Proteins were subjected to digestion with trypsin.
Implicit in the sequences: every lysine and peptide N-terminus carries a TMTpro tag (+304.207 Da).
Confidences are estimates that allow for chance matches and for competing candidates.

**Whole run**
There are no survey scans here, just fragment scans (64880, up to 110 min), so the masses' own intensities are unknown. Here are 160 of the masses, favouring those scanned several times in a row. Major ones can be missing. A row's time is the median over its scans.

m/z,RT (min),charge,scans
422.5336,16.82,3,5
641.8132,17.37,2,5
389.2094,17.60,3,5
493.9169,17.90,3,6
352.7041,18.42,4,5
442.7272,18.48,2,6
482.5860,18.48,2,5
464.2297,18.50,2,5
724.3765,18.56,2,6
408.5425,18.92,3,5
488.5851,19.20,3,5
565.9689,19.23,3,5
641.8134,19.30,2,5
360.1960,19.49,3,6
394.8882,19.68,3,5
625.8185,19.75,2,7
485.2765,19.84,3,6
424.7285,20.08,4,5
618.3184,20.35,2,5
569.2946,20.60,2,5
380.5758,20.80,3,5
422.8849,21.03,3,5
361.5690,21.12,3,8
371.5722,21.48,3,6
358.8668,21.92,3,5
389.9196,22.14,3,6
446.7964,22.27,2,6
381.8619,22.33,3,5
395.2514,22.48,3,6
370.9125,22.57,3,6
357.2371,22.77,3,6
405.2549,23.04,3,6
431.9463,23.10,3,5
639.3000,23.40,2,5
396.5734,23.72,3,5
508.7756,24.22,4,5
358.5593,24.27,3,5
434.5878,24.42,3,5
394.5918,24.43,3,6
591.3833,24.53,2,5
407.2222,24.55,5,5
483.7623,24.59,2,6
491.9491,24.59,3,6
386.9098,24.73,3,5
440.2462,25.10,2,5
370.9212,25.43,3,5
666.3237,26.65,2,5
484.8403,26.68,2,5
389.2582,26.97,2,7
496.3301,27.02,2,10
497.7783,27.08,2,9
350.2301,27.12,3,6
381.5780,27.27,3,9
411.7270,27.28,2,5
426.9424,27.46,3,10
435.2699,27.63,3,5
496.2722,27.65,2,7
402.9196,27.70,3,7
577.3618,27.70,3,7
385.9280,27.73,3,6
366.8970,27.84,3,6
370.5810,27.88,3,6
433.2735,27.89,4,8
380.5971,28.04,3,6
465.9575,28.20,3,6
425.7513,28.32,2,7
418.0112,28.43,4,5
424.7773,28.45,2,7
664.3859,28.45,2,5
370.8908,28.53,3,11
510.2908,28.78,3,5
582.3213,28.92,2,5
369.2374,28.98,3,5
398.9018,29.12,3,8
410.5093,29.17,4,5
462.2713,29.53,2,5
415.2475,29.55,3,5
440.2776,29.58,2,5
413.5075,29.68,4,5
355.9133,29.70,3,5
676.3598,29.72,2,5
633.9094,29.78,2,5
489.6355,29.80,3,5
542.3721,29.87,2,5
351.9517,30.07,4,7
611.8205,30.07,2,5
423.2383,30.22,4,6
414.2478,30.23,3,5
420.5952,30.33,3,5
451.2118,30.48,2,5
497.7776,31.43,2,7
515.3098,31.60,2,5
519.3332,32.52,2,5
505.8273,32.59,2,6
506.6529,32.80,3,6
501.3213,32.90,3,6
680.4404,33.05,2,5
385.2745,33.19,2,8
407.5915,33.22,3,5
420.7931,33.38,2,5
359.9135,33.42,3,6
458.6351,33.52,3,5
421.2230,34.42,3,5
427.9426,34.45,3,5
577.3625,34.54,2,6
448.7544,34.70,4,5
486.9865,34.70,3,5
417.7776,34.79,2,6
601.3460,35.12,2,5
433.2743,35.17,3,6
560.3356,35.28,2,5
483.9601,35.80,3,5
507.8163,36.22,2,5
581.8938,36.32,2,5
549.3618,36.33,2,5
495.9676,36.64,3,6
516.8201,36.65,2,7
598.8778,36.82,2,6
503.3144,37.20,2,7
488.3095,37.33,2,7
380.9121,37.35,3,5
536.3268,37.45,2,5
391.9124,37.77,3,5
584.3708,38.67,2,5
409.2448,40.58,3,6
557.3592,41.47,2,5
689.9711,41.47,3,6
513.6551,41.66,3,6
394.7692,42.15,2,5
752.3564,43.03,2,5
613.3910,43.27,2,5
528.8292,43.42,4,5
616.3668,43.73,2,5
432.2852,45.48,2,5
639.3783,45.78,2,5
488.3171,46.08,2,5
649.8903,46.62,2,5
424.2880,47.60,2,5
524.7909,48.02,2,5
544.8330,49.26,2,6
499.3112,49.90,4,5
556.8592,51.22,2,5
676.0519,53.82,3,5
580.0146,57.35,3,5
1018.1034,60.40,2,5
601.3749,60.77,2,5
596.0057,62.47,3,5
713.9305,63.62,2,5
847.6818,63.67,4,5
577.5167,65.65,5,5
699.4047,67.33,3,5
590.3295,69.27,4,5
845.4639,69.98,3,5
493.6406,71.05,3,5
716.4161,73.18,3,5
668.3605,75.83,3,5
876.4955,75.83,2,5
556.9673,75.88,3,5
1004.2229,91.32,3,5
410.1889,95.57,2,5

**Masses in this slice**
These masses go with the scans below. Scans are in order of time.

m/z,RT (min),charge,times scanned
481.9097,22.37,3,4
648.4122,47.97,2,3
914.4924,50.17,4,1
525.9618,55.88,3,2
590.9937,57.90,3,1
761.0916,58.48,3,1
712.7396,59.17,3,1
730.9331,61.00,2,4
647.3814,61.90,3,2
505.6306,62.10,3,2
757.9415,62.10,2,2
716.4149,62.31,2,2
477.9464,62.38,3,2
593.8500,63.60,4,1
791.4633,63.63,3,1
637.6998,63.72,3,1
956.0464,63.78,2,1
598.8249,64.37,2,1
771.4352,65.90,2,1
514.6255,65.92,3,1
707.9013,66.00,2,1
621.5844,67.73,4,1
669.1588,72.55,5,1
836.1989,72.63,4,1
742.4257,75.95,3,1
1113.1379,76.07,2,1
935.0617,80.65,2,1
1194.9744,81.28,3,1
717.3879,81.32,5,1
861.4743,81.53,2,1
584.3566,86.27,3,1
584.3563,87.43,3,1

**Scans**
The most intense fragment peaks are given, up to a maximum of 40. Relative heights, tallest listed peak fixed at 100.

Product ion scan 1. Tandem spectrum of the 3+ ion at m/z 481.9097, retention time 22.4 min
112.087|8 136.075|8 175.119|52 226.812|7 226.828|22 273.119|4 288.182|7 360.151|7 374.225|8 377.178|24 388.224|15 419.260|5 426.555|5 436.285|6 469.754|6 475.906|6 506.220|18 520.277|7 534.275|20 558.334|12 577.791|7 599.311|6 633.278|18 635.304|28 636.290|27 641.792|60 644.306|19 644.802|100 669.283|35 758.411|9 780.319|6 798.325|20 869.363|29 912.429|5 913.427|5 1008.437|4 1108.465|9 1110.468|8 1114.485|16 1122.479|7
Peptide: NRAEYESDR, probability 99%
Peak annotations:
112.09 → imm(R-NH3)
136.08 → imm(Y)
175.12 → y1
273.12 → y2-NH3
288.18 → b2++
360.15 → y3-NH3
377.18 → y3
388.22 → b4++
419.26 → b1
469.75 → b5++
475.91 → parent-H2O+++
506.22 → y4
534.28 → b6++
558.33 → b2-NH3
577.79 → b7++
635.30 → b8++
669.28 → y5
758.41 → b4-NH3
780.32 → y6-H2O
798.33 → y6
869.36 → y7
1008.44 → y8-NH3

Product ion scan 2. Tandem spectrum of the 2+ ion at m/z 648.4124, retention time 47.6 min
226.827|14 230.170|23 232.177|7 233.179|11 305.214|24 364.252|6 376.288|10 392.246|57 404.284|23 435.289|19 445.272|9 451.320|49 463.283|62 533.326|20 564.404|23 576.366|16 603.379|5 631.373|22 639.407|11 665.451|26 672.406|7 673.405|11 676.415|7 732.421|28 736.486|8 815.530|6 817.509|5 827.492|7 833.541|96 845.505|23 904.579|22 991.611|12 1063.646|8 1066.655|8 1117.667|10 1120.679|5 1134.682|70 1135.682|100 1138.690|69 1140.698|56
Peptide: SAPATLK, probability 99%
Peak annotations:
305.21 → cleaved tag
364.25 → a1
392.25 → b1
435.29 → a2
445.27 → b2-H2O
451.32 → y1
463.28 → b2
564.40 → y2
603.38 → a4
631.37 → b4
639.41 → parent-H2O++
665.45 → y3
732.42 → b5
736.49 → y4
815.53 → y5-H2O
817.51 → a6
827.49 → b6-H2O
833.54 → y5
845.51 → b6
904.58 → y6

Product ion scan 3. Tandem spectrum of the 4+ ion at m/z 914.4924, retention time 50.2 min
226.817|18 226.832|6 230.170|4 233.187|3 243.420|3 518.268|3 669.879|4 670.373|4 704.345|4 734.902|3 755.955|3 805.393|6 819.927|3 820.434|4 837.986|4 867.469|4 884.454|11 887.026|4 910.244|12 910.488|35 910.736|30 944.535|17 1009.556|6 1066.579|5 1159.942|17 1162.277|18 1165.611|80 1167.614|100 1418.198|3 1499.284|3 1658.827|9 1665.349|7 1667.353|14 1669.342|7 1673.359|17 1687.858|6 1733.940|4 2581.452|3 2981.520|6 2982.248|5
Peptide: AQRPAKYSYVDENGETKTWTGQGR, probability 90%
Peak annotations:
518.27 → y5
669.88 → y9++
704.35 → y6
755.96 → b8++
805.39 → y7
819.93 → y12++
820.43 → y12++ M+1
884.45 → y13++
887.03 → b10++
910.24 → parent-NH3++++
910.49 → parent-NH3++++ M+1
910.74 → parent-NH3++++ M+2
944.54 → b11++

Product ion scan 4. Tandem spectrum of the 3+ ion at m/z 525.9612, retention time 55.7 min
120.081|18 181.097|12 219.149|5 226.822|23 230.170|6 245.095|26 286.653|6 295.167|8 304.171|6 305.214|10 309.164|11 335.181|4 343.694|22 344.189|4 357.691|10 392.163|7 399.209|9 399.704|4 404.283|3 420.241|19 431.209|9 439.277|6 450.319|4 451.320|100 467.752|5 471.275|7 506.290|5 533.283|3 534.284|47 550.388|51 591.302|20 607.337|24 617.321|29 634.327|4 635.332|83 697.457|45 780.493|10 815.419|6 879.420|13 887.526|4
Peptide: DNTPM[Oxidation]FVK, probability 99%
Peak annotations:
120.08 → imm(F)
245.10 → PM[Oxidation] internal
305.21 → cleaved tag
392.16 → PM[Oxidation]F internal
420.24 → b1
439.28 → y5-CH4SO++
451.32 → y1
471.28 → y5++
506.29 → a2
534.28 → b2
550.39 → y2
607.34 → a3
617.32 → b3-H2O
635.33 → b3
697.46 → y3
780.49 → y4-CH4SO
815.42 → b5-CH4SO
879.42 → b5

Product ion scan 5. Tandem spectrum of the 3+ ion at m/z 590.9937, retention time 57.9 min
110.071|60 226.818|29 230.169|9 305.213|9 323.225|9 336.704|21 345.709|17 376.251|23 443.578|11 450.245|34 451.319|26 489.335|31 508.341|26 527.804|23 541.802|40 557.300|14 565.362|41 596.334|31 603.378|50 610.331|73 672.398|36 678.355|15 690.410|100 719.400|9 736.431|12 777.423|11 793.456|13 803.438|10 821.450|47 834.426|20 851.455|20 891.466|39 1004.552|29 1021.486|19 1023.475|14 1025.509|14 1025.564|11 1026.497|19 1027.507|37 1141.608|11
Peptide: ALNSMVDGNGGK, probability 99%
Peak annotations:
305.21 → cleaved tag
376.25 → b1
451.32 → y1
489.34 → b2
508.34 → y2
565.36 → y3
603.38 → b3
672.40 → b4-H2O
690.41 → b4
719.40 → y5-NH3
736.43 → y5
793.46 → a5
803.44 → b5-H2O
821.45 → b5
834.43 → y6-NH3
851.46 → y6

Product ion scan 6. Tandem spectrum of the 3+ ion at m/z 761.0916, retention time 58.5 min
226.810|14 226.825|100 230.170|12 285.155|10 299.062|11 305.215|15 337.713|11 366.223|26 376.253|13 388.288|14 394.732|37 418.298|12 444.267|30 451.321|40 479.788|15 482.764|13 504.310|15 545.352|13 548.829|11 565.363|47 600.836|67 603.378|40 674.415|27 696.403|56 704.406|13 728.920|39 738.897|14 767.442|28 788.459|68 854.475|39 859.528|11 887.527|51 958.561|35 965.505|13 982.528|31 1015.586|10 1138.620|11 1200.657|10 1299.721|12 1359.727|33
Peptide: AGAVAGGVAGQGVQSAMNK, probability 99%
Peak annotations:
285.16 → QGV internal
305.22 → cleaved tag
376.25 → b1
451.32 → y1
482.76 → y6-H2O++
504.31 → b3
565.36 → y2
603.38 → b4
674.42 → b5
696.40 → y3
738.90 → y12-NH3++
767.44 → y4
788.46 → b7
854.48 → y5
859.53 → a8
887.53 → b8
958.56 → b9
965.51 → y6-NH3
982.53 → y6
1015.59 → b10
1138.62 → y8
1200.66 → b12

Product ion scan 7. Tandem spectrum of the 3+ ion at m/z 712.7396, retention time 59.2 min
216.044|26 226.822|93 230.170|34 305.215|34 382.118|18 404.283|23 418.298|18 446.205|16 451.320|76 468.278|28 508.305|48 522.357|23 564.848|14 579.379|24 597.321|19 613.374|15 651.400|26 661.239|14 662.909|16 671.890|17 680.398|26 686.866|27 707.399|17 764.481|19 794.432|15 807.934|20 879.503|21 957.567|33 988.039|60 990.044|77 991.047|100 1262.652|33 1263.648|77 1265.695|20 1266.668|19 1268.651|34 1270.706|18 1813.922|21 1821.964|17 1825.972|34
Peptide: IFNDRGEVHIEAK, probability 99%
Peak annotations:
305.22 → cleaved tag
418.30 → b1
451.32 → y1
522.36 → y2
651.40 → y3
671.89 → y9++
686.87 → b9++
764.48 → y4
794.43 → b4
807.93 → b11++

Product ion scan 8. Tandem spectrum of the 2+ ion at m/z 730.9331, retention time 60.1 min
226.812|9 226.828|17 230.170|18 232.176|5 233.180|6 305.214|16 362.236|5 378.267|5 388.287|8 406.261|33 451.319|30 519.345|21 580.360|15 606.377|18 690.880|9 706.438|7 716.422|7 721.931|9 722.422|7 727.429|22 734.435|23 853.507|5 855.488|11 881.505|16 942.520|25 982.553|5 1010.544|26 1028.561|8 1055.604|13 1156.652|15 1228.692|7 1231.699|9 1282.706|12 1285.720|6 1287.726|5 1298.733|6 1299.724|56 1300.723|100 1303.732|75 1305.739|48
Peptide: TLSQFEK, probability 99%
Peak annotations:
305.21 → cleaved tag
378.27 → a1
406.26 → b1
451.32 → y1
519.35 → b2
580.36 → y2
606.38 → b3
706.44 → a4
716.42 → b4-H2O
721.93 → parent-H2O++
722.42 → parent-NH3++
727.43 → y3
734.44 → b4
853.51 → a5
855.49 → y4
881.51 → b5
942.52 → y5
982.55 → a6
1010.54 → b6
1055.60 → y6

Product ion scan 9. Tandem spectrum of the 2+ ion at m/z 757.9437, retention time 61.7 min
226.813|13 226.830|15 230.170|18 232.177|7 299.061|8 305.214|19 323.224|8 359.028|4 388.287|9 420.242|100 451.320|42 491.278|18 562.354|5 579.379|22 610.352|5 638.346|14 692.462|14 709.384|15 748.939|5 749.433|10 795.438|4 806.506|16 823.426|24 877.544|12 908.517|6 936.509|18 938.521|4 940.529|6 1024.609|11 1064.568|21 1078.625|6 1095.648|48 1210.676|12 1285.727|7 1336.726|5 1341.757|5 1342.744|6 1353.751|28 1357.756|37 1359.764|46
Peptide: N[Deamidated]AFANLQK, probability 99%
Peak annotations:
305.21 → cleaved tag
420.24 → b1
451.32 → y1
491.28 → b2
562.35 → y2-NH3
579.38 → y2
610.35 → a3
638.35 → b3
692.46 → y3
709.38 → b4
748.94 → parent-H2O++
749.43 → parent-NH3++
806.51 → y4
823.43 → b5
877.54 → y5
908.52 → a6
936.51 → b6
1024.61 → y6
1064.57 → b7
1078.63 → y7-NH3
1095.65 → y7

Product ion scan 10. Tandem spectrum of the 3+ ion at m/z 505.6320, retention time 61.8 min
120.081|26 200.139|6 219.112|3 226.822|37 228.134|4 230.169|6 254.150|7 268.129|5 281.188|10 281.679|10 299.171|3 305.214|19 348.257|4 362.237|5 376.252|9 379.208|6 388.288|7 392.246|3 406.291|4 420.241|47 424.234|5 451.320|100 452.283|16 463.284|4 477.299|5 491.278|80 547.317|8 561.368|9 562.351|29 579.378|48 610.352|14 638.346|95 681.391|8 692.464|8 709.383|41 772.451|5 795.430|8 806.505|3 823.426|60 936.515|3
The same neutral mass as scan 9, in a different charge state and at about the same time. Shared peaks include that scan's b3, b4, b5, b6, y1, y2, y3 and y4.
Peptide: N[Deamidated]AFANLQK, probability 99%
Peak annotations:
120.08 → imm(F)
200.14 → NL-CO internal
219.11 → AF internal
228.13 → NL internal
281.68 → y2-NH3++
299.17 → ANL internal
305.21 → cleaved tag
392.25 → a1
420.24 → b1
451.32 → y1
463.28 → a2
491.28 → b2
561.37 → y2-H2O
562.35 → y2-NH3
579.38 → y2
610.35 → a3
638.35 → b3
681.39 → a4
692.46 → y3
709.38 → b4
795.43 → a5
806.51 → y4
823.43 → b5
936.52 → b6

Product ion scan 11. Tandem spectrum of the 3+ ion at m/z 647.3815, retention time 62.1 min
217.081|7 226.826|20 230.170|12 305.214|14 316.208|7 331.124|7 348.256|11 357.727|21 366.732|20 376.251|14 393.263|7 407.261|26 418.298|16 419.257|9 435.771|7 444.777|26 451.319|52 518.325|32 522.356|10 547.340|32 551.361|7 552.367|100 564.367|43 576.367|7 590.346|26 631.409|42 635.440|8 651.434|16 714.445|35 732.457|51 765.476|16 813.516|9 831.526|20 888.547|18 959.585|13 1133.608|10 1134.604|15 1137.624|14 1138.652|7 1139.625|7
Peptide: NVLTVGASENVTK, probability 99%
Peak annotations:
217.08 → SE internal
305.21 → cleaved tag
331.12 → SEN internal
419.26 → b1
451.32 → y1
518.33 → b2
552.37 → y2
631.41 → b3
651.43 → y3
714.45 → b4-H2O
732.46 → b4
765.48 → y4
813.52 → b5-H2O
831.53 → b5
888.55 → b6
959.59 → b7

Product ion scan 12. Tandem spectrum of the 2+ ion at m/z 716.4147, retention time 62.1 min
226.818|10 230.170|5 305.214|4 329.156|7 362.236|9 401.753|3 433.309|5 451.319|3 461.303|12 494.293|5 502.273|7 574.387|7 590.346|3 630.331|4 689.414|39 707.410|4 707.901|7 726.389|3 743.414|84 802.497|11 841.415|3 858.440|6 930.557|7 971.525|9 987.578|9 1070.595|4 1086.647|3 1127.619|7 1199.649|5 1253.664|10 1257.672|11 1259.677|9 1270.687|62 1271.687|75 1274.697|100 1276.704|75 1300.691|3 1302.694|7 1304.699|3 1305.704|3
Peptide: GVLDLQGVNGR, probability 99%
Peak annotations:
305.21 → cleaved tag
329.16 → y3-NH3
362.24 → b1
433.31 → a2
461.30 → b2
502.27 → y5
574.39 → b3
630.33 → y6
689.41 → b4
707.41 → parent-H2O++
707.90 → parent-NH3++
726.39 → y7-NH3
743.41 → y7
802.50 → b5
841.42 → y8-NH3
858.44 → y8
930.56 → b6
971.53 → y9
987.58 → b7
1070.60 → y10
1086.65 → b8

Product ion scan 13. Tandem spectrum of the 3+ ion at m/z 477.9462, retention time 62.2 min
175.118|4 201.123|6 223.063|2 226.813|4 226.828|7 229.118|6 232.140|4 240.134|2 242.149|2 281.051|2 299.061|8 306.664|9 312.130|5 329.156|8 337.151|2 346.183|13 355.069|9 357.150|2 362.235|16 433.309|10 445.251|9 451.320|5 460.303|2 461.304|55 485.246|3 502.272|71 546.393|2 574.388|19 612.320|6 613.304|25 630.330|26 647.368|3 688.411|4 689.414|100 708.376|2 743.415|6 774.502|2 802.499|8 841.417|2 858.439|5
The same neutral mass as scan 12, in a different charge state and at about the same time. Shared peaks include that scan's b2, b3, b4, b5, y5, y6, y7 and y8.
Peptide: GVLDLQGVNGR, probability 99%
Peak annotations:
175.12 → y1
201.12 → LD-CO internal
229.12 → LD internal
232.14 → y2
242.15 → LQ internal
329.16 → y3-NH3
346.18 → y3
362.24 → b1
433.31 → a2
445.25 → y4
461.30 → b2
485.25 → y5-NH3
502.27 → y5
546.39 → a3
574.39 → b3
613.30 → y6-NH3
630.33 → y6
689.41 → b4
743.42 → y7
774.50 → a5
802.50 → b5
841.42 → y8-NH3
858.44 → y8

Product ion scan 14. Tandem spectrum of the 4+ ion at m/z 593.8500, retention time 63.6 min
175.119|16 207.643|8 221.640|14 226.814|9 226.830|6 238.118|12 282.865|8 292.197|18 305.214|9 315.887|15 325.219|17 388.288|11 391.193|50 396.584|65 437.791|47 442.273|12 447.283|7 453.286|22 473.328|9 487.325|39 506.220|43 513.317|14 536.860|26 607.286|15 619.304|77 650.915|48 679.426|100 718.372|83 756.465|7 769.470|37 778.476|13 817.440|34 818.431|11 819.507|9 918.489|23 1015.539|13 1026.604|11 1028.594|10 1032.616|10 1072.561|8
Peptide: HKVVDLGPTVVLDSER, probability 99%
Peak annotations:
175.12 → y1
221.64 → b1++
292.20 → b2+++
305.21 → cleaved tag
325.22 → b3+++
391.19 → y3
396.58 → b5+++
437.79 → b2++
442.27 → b1
453.29 → b7+++
487.33 → b3++
506.22 → y4
536.86 → b4++
619.30 → y5
650.92 → b6++
679.43 → b7++
718.37 → y6
769.47 → b9-H2O++
778.48 → b9++
817.44 → y7
918.49 → y8
1015.54 → y9
1026.60 → b14-NH3++
1072.56 → y10

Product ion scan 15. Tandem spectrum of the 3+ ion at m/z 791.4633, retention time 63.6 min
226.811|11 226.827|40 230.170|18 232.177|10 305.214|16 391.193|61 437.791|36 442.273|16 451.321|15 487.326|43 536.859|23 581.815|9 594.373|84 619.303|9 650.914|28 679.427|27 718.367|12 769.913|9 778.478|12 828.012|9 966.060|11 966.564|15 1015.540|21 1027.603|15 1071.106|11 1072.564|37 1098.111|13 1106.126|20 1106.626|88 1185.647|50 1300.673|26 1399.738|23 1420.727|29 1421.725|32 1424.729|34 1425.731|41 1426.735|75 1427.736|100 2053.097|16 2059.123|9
The same neutral mass as scan 14, in a different charge state and at about the same time. Shared peaks include that scan's b6++, b7++, b9++, y3, y5, y6, y9 and y10.
Peptide: HKVVDLGPTVVLDSER, probability 99%
Peak annotations:
305.21 → cleaved tag
391.19 → y3
437.79 → b2++
442.27 → b1
487.33 → b3++
536.86 → b4++
594.37 → b5++
619.30 → y5
650.91 → b6++
679.43 → b7++
718.37 → y6
778.48 → b9++
828.01 → b10++
966.06 → y15++
966.56 → y15++ M+1
1015.54 → y9
1072.56 → y10
1185.65 → y11
1300.67 → y12
1399.74 → y13

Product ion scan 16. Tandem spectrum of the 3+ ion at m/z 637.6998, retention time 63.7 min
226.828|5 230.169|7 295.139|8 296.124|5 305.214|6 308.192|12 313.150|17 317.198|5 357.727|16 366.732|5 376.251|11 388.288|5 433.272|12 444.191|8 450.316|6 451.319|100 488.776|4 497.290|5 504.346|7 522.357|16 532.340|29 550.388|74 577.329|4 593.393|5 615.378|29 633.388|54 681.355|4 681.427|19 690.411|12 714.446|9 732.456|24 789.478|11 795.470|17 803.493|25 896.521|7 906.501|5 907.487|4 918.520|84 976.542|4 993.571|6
Peptide: AGVTVADPTNMVK, probability 99%
Peak annotations:
295.14 → PTN-H2O internal
305.21 → cleaved tag
313.15 → PTN internal
376.25 → b1
433.27 → b2
444.19 → PTNM internal
451.32 → y1
488.78 → y6-NH3++
497.29 → y6++
504.35 → a3
532.34 → b3
550.39 → y2
615.38 → b4-H2O
633.39 → b4
681.43 → y3
714.45 → b5-H2O
732.46 → b5
795.47 → y4
803.49 → b6
896.52 → y5
918.52 → b7
976.54 → y6-NH3
993.57 → y6

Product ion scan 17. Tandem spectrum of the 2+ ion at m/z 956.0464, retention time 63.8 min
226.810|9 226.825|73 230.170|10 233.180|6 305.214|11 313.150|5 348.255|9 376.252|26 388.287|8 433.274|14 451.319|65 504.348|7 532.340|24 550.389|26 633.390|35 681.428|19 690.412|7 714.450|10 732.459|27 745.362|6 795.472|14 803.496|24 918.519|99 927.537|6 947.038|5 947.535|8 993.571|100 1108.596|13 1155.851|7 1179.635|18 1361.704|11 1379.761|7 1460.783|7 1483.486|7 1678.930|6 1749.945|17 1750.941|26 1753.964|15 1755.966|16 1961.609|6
Same neutral mass as scan 16, at another charge and at about the same time. The peaks in common include scan 16's b5, b6, b7, y1, y2, y3, y4 and y6.
Peptide: AGVTVADPTNMVK, probability 99%
Peak annotations:
305.21 → cleaved tag
313.15 → PTN internal
348.26 → a1
376.25 → b1
433.27 → b2
451.32 → y1
504.35 → a3
532.34 → b3
550.39 → y2
633.39 → b4
681.43 → y3
714.45 → b5-H2O
732.46 → b5
795.47 → y4
803.50 → b6
918.52 → b7
947.04 → parent-H2O++
947.54 → parent-NH3++
993.57 → y6
1108.60 → y7
1179.64 → y8
1361.70 → b11
1379.76 → y10
1460.78 → b12

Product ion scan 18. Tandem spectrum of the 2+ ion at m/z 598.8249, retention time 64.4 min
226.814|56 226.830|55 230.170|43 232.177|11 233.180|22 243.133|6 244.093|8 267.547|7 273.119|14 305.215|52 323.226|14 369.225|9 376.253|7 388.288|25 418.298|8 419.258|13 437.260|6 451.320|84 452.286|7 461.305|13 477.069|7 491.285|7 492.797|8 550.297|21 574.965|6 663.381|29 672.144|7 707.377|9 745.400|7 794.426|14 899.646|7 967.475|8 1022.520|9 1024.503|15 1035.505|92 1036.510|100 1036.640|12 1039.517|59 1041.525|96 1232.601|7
Peptide: NMLMLDR, probability 90%
Peak annotations:
273.12 → y2-NH3
305.22 → cleaved tag
419.26 → b1
550.30 → b2
663.38 → b3
794.43 → b4
1022.52 → b6

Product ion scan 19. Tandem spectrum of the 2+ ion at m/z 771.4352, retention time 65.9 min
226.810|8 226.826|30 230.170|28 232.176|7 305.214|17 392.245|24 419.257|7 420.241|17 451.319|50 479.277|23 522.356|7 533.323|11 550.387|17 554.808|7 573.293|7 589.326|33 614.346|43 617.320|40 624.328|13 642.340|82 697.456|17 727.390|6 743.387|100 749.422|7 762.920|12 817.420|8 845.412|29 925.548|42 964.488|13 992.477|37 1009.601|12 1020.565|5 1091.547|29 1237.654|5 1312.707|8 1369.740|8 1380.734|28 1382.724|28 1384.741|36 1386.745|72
Compared with scan 4, the neutral mass is about 34.01 Da lighter. Recurring here: that scan's b1, y1, y2 and y3. Moved by the same mass: that scan's b5 to 845.41.
Peptide: DNT[Dehydrated]PMFVK, probability 85%; or anything else, probability 15%
Peak annotations:
305.21 → cleaved tag
392.25 → a1
420.24 → b1
451.32 → y1
550.39 → y2
589.33 → a3
617.32 → b3
697.46 → y3
762.92 → parent-NH3++
817.42 → a5
845.41 → b5
925.55 → y5
964.49 → a6
992.48 → b6
1091.55 → b7

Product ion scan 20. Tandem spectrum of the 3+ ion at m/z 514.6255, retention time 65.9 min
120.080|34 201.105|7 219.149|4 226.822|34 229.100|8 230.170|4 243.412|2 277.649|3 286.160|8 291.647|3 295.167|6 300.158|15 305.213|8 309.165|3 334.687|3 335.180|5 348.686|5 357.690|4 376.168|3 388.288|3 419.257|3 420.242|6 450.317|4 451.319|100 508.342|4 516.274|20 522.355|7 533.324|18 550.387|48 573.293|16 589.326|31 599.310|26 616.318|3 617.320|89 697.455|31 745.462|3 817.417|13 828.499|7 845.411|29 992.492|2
Peptide: D[Dehydrated]NTPMFVK, probability 35%; or DNT[Dehydrated]PMFVK, probability 20%; or anything else, probability 45%
Peak annotations for the leading candidate:
120.08 → imm(F)
201.11 → PM-CO internal
229.10 → PM internal
305.21 → cleaved tag
376.17 → PMF internal
451.32 → y1
516.27 → b2
550.39 → y2
589.33 → a3
599.31 → b3-H2O
617.32 → b3
697.46 → y3
817.42 → a5
828.50 → y4
845.41 → b5

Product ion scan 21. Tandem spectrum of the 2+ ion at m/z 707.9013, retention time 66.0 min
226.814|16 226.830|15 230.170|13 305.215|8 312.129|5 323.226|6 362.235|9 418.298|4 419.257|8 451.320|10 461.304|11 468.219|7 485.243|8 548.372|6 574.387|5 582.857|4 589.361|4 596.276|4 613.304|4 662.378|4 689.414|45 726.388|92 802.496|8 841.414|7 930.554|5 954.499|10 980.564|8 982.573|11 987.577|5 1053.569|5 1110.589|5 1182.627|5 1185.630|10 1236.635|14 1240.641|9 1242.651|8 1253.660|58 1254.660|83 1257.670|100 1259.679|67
Against scan 12, this peptide measures about 17.03 Da lighter. Recurring here: that scan's b1, b2, b3, b4, b5, b6 and b7. Moved by the same mass: that scan's y5 to 485.24, y6 to 613.30, y7 to 726.39, y8 to 841.41, y9 to 954.50.
Peptide: GVLDLQGVN[Ammonia-loss]GR, probability 70%; or anything else, probability 30%
Peak annotations:
305.22 → cleaved tag
312.13 → y3-NH3
362.24 → b1
461.30 → b2
468.22 → y5-NH3
485.24 → y5
574.39 → b3
596.28 → y6-NH3
613.30 → y6
689.41 → b4
726.39 → y7
802.50 → b5
841.41 → y8
930.55 → b6
954.50 → y9
987.58 → b7
1053.57 → y10

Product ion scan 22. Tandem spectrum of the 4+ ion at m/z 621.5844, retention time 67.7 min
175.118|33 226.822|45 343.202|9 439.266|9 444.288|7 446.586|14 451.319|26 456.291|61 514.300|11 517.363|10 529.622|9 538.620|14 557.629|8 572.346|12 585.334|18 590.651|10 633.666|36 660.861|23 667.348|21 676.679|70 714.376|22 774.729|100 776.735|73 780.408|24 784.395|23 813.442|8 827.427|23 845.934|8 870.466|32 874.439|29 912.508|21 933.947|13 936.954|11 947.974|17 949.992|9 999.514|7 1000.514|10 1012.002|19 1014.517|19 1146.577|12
Peptide: RQFGMSIGRFEGVEEPLAR, probability 99%
Peak annotations:
175.12 → y1
439.27 → y4-NH3
446.59 → b9+++
456.29 → y4
538.62 → b11+++
557.63 → b12+++
572.35 → b2-NH3
585.33 → y5
590.65 → b13+++
633.67 → b14+++
660.86 → b9-NH3++
676.68 → b15+++
714.38 → y6
780.41 → y14++
813.44 → y7
827.43 → b12-NH3++
845.93 → y15++
870.47 → y8
874.44 → y16++
947.97 → y17++
949.99 → b14++
999.51 → y9
1012.00 → y18++
1014.52 → b15++
1146.58 → y10

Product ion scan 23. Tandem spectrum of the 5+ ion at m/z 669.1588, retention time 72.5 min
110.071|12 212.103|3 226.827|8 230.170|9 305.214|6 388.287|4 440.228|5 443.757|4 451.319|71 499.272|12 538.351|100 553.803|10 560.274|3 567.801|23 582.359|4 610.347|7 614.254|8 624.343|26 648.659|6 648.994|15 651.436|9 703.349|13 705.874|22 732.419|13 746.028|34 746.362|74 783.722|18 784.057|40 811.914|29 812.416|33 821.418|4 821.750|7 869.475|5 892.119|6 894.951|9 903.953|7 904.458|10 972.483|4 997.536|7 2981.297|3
Peptide: QALDHQHLYPDPSHYELLQTLSK, probability 99%
Peak annotations:
110.07 → imm(H)
305.21 → cleaved tag
451.32 → y1
499.27 → b6++
538.35 → y2
567.80 → b7++
614.25 → PSHYE internal
624.34 → b8++
648.66 → b14+++
651.44 → y3
705.87 → b9++
732.42 → b4
746.03 → b16+++
746.36 → b16+++ M+1
783.72 → b17+++
784.06 → b17+++ M+1
811.91 → b11++
812.42 → b11++ M+1
821.42 → b18+++
821.75 → b18+++ M+1
869.48 → b5
894.95 → b13-H2O++
903.95 → b13++
904.46 → b13++ M+1
972.48 → b14++
997.54 → b6

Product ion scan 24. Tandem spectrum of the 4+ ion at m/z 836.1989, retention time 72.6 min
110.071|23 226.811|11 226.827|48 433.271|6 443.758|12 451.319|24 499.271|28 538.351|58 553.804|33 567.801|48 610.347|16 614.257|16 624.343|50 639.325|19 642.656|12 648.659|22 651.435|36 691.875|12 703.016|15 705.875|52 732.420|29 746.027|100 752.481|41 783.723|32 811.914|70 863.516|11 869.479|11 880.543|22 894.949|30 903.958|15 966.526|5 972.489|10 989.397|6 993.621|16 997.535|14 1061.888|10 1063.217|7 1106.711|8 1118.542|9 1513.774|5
Same neutral mass as scan 23, in a different charge state and at about the same time. Recurring here: that scan's b13++, b14++, b14+++, b16+++, b17+++, y1, y2 and y3.
Peptide: QALDHQHLYPDPSHYELLQTLSK, probability 99%
Peak annotations:
110.07 → imm(H)
433.27 → b1
451.32 → y1
499.27 → b6++
538.35 → y2
567.80 → b7++
614.26 → PSHYE internal
624.34 → b8++
648.66 → b14+++
651.44 → y3
703.02 → b15+++
705.88 → b9++
732.42 → b4
746.03 → b16+++
752.48 → y4
783.72 → b17+++
811.91 → b11++
863.52 → y5-NH3
869.48 → b5
880.54 → y5
894.95 → b13-H2O++
903.96 → b13++
966.53 → y14++
972.49 → b14++
993.62 → y6
997.54 → b6
1106.71 → y7
1118.54 → b16++

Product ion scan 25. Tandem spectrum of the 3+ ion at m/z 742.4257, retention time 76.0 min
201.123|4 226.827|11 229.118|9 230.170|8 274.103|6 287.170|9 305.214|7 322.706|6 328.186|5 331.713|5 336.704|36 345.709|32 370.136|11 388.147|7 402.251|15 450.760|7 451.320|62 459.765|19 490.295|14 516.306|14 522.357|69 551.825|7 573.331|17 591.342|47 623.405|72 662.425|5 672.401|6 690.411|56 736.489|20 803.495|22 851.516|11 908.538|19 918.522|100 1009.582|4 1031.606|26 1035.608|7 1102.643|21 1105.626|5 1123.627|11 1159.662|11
Peptide: GQTVLDLAGGTGDLTAK, probability 99%
Peak annotations:
201.12 → TV internal
229.12 → LD internal
274.10 → TGD internal
305.21 → cleaved tag
328.19 → VLD internal
451.32 → y1
490.30 → b2
522.36 → y2
573.33 → b3-H2O
591.34 → b3
623.41 → y3
672.40 → b4-H2O
690.41 → b4
736.49 → y4
803.50 → b5
851.52 → y5
908.54 → y6
918.52 → b6
1009.58 → y7
1031.61 → b7
1102.64 → b8
1105.63 → y9-H2O
1123.63 → y9
1159.66 → b9

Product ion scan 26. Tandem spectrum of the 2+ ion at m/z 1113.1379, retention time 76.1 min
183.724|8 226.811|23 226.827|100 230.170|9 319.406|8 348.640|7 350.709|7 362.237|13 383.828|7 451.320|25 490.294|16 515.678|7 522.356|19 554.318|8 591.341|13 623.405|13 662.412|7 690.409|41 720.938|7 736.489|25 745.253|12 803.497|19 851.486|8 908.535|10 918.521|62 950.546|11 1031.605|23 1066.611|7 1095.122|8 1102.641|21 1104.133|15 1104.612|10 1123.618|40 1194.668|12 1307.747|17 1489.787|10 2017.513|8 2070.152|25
The same neutral mass as scan 25, at another charge and at about the same time. Recurring here: that scan's b7, b8, y1, y2, y3, y4, y6 and y9.
Peptide: GQTVLDLAGGTGDLTAK, probability 99%
Peak annotations:
362.24 → b1
451.32 → y1
490.29 → b2
522.36 → y2
591.34 → b3
623.41 → y3
662.41 → a4
690.41 → b4
736.49 → y4
803.50 → b5
908.54 → y6
918.52 → b6
1031.61 → b7
1066.61 → y8
1102.64 → b8
1104.13 → parent-H2O++
1104.61 → parent-NH3++
1123.62 → y9
1194.67 → y10
1307.75 → y11
1489.79 → b13

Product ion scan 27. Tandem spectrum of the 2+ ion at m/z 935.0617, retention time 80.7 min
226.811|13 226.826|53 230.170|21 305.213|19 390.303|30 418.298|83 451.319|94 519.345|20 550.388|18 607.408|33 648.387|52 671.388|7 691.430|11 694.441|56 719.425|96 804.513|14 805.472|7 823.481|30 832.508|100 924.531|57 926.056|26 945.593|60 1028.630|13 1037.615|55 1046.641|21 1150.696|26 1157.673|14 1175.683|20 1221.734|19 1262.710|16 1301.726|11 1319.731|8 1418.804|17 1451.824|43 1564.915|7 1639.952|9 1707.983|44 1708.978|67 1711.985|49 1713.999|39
Peptide: ITEAILTESGVK, probability 99%
Peak annotations:
305.21 → cleaved tag
390.30 → a1
418.30 → b1
451.32 → y1
519.35 → b2
550.39 → y2
607.41 → y3
648.39 → b3
691.43 → a4
694.44 → y4
719.43 → b4
804.51 → a5
805.47 → y5-H2O
823.48 → y5
832.51 → b5
924.53 → y6
926.06 → parent-H2O++
945.59 → b6
1028.63 → b7-H2O
1037.62 → y7
1046.64 → b7
1150.70 → y8
1157.67 → b8-H2O
1175.68 → b8
1221.73 → y9
1262.71 → b9
1301.73 → b10-H2O
1319.73 → b10
1418.80 → b11
1451.82 → y11

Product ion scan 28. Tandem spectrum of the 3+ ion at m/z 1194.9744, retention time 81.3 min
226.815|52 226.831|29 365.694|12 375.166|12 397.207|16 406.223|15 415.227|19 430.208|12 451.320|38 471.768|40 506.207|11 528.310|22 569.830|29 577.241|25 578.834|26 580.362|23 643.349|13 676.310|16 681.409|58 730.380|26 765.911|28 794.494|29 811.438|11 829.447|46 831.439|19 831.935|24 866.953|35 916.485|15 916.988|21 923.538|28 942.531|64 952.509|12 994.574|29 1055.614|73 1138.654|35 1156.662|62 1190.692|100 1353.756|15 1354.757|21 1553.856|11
Peptide: NSHSVIITPGYGMAVAQAQYPVAEITEK, probability 99%
Peak annotations:
365.69 → b4++
375.17 → PGYG internal
397.21 → PVAE internal
406.22 → b5-H2O++
415.23 → b5++
451.32 → y1
471.77 → b6++
506.21 → PGYGM internal
528.31 → b7++
569.83 → b8-H2O++
577.24 → PGYGMA internal
578.83 → b8++
580.36 → y2
643.35 → b3
681.41 → y3
730.38 → b4
765.91 → b12++
794.49 → y4
811.44 → b5-H2O
829.45 → b5
831.44 → b13++
831.94 → b13++ M+1
866.95 → b14++
916.49 → b15++
916.99 → b15++ M+1
923.54 → y5
942.53 → b6
994.57 → y6
1055.61 → b7
1138.65 → b8-H2O
1156.66 → b8
1190.69 → y8
1353.76 → y9
1354.76 → y9 M+1

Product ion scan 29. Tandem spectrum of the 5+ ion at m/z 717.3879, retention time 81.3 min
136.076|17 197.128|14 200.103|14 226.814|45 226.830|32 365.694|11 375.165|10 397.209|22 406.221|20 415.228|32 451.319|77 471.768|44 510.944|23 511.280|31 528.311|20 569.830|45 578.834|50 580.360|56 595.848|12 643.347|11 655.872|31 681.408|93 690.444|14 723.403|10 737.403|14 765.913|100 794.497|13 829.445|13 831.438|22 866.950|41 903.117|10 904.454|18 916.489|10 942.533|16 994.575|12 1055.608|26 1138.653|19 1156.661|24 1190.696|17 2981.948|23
Same neutral mass as scan 28, in a different charge state and at about the same time. The peaks in common include scan 28's b14++, b15++, y1, y2, y3, y4, y6 and y8.
Peptide: NSHSVIITPGYGMAVAQAQYPVAEITEK, probability 99%
Peak annotations:
136.08 → imm(Y)
197.13 → PV internal
200.10 → AQ internal
365.69 → b4++
375.17 → PGYG internal
397.21 → PVAE internal
406.22 → b5-H2O++
415.23 → b5++
451.32 → y1
471.77 → b6++
528.31 → b7++
569.83 → b8-H2O++
578.83 → b8++
580.36 → y2
595.85 → y8++
643.35 → b3
655.87 → b10++
681.41 → y3
737.40 → b11++
765.91 → b12++
794.50 → y4
829.45 → b5
831.44 → b13++
866.95 → b14++
916.49 → b15++
942.53 → b6
994.58 → y6
1055.61 → b7
1138.65 → b8-H2O
1156.66 → b8
1190.70 → y8

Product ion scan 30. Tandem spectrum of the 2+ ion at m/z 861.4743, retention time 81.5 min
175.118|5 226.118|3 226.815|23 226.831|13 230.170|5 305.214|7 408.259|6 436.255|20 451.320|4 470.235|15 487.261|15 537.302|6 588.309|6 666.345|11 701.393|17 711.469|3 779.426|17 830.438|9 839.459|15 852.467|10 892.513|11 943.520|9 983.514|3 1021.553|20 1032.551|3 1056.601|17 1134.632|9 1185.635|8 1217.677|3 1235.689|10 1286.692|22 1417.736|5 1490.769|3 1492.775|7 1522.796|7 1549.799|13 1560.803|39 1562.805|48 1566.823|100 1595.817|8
Peptide: MTELLELTPQSR, probability 99%
Peak annotations:
175.12 → y1
226.12 → PQ internal
305.21 → cleaved tag
408.26 → a1
436.26 → b1
470.24 → y4-NH3
487.26 → y4
537.30 → b2
588.31 → y5
666.35 → b3
701.39 → y6
779.43 → b4
830.44 → y7
852.47 → parent-H2O++
892.51 → b5
943.52 → y8
1021.55 → b6
1056.60 → y9
1134.63 → b7
1185.64 → y10
1217.68 → b8-H2O
1235.69 → b8
1286.69 → y11

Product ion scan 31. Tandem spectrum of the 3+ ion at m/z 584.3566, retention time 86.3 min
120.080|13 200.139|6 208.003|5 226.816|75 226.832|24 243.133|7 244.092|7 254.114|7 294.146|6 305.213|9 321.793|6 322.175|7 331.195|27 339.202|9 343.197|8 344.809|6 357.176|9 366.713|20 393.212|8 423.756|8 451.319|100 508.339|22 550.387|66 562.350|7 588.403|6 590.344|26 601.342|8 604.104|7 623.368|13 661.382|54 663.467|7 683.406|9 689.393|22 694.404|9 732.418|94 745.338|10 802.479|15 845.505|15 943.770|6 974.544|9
Peptide: N[Deamidated]GLAAIENLVK, probability 98%
Peak annotations:
243.13 → IE internal
244.09 → EN internal
305.21 → cleaved tag
357.18 → IEN internal
451.32 → y1
550.39 → y2
562.35 → a3
590.34 → b3
661.38 → b4
663.47 → y3
732.42 → b5
845.51 → b6
974.54 → b7

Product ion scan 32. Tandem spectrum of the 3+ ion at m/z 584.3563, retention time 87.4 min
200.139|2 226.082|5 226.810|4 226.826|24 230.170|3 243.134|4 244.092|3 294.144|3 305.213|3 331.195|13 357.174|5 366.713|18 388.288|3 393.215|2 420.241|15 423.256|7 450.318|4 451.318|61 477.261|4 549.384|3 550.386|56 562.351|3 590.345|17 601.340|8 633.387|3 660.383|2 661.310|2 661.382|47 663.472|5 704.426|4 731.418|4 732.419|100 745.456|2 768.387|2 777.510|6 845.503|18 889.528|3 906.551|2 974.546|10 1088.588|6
The same precursor as scan 31. Shared peaks include scan 31's b3, b4, b5, b6, b7, y1, y2 and y3.
Peptide: N[Deamidated]GLAAIENLVK, probability 99%
Peak annotations:
226.08 → EN-H2O internal
243.13 → IE internal
244.09 → EN internal
305.21 → cleaved tag
357.17 → IEN internal
420.24 → b1
451.32 → y1
477.26 → b2
550.39 → y2
562.35 → a3
590.35 → b3
633.39 → a4
661.38 → b4
663.47 → y3
704.43 → a5
732.42 → b5
777.51 → y4
845.50 → b6
889.53 → y5-NH3
906.55 → y5
974.55 → b7
1088.59 → b8

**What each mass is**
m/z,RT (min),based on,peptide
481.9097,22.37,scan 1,NRAEYESDR
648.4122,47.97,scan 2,SAPATLK
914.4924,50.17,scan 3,AQRPAKYSYVDENGETKTWTGQGR
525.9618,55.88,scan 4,DNTPM[Oxidation]FVK
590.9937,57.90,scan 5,ALNSMVDGNGGK
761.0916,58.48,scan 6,AGAVAGGVAGQGVQSAMNK
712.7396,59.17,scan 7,IFNDRGEVHIEAK
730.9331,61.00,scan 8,TLSQFEK
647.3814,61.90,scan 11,NVLTVGASENVTK
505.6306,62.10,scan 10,N[Deamidated]AFANLQK
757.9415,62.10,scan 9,N[Deamidated]AFANLQK
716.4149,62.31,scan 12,GVLDLQGVNGR
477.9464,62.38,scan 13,GVLDLQGVNGR
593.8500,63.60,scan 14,HKVVDLGPTVVLDSER
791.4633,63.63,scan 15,HKVVDLGPTVVLDSER
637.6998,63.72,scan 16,AGVTVADPTNMVK
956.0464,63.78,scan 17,AGVTVADPTNMVK
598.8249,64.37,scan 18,NMLMLDR
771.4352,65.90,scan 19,DNT[Dehydrated]PMFVK
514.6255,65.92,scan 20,D[Dehydrated]NTPMFVK (only a guess)
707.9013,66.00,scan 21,GVLDLQGVN[Ammonia-loss]GR (uncertain)
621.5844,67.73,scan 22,RQFGMSIGRFEGVEEPLAR
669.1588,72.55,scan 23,QALDHQHLYPDPSHYELLQTLSK
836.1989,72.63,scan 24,QALDHQHLYPDPSHYELLQTLSK
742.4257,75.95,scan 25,GQTVLDLAGGTGDLTAK
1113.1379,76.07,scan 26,GQTVLDLAGGTGDLTAK
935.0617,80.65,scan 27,ITEAILTESGVK
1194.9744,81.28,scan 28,NSHSVIITPGYGMAVAQAQYPVAEITEK
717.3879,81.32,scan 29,NSHSVIITPGYGMAVAQAQYPVAEITEK
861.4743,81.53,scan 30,MTELLELTPQSR
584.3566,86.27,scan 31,N[Deamidated]GLAAIENLVK
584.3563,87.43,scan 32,N[Deamidated]GLAAIENLVK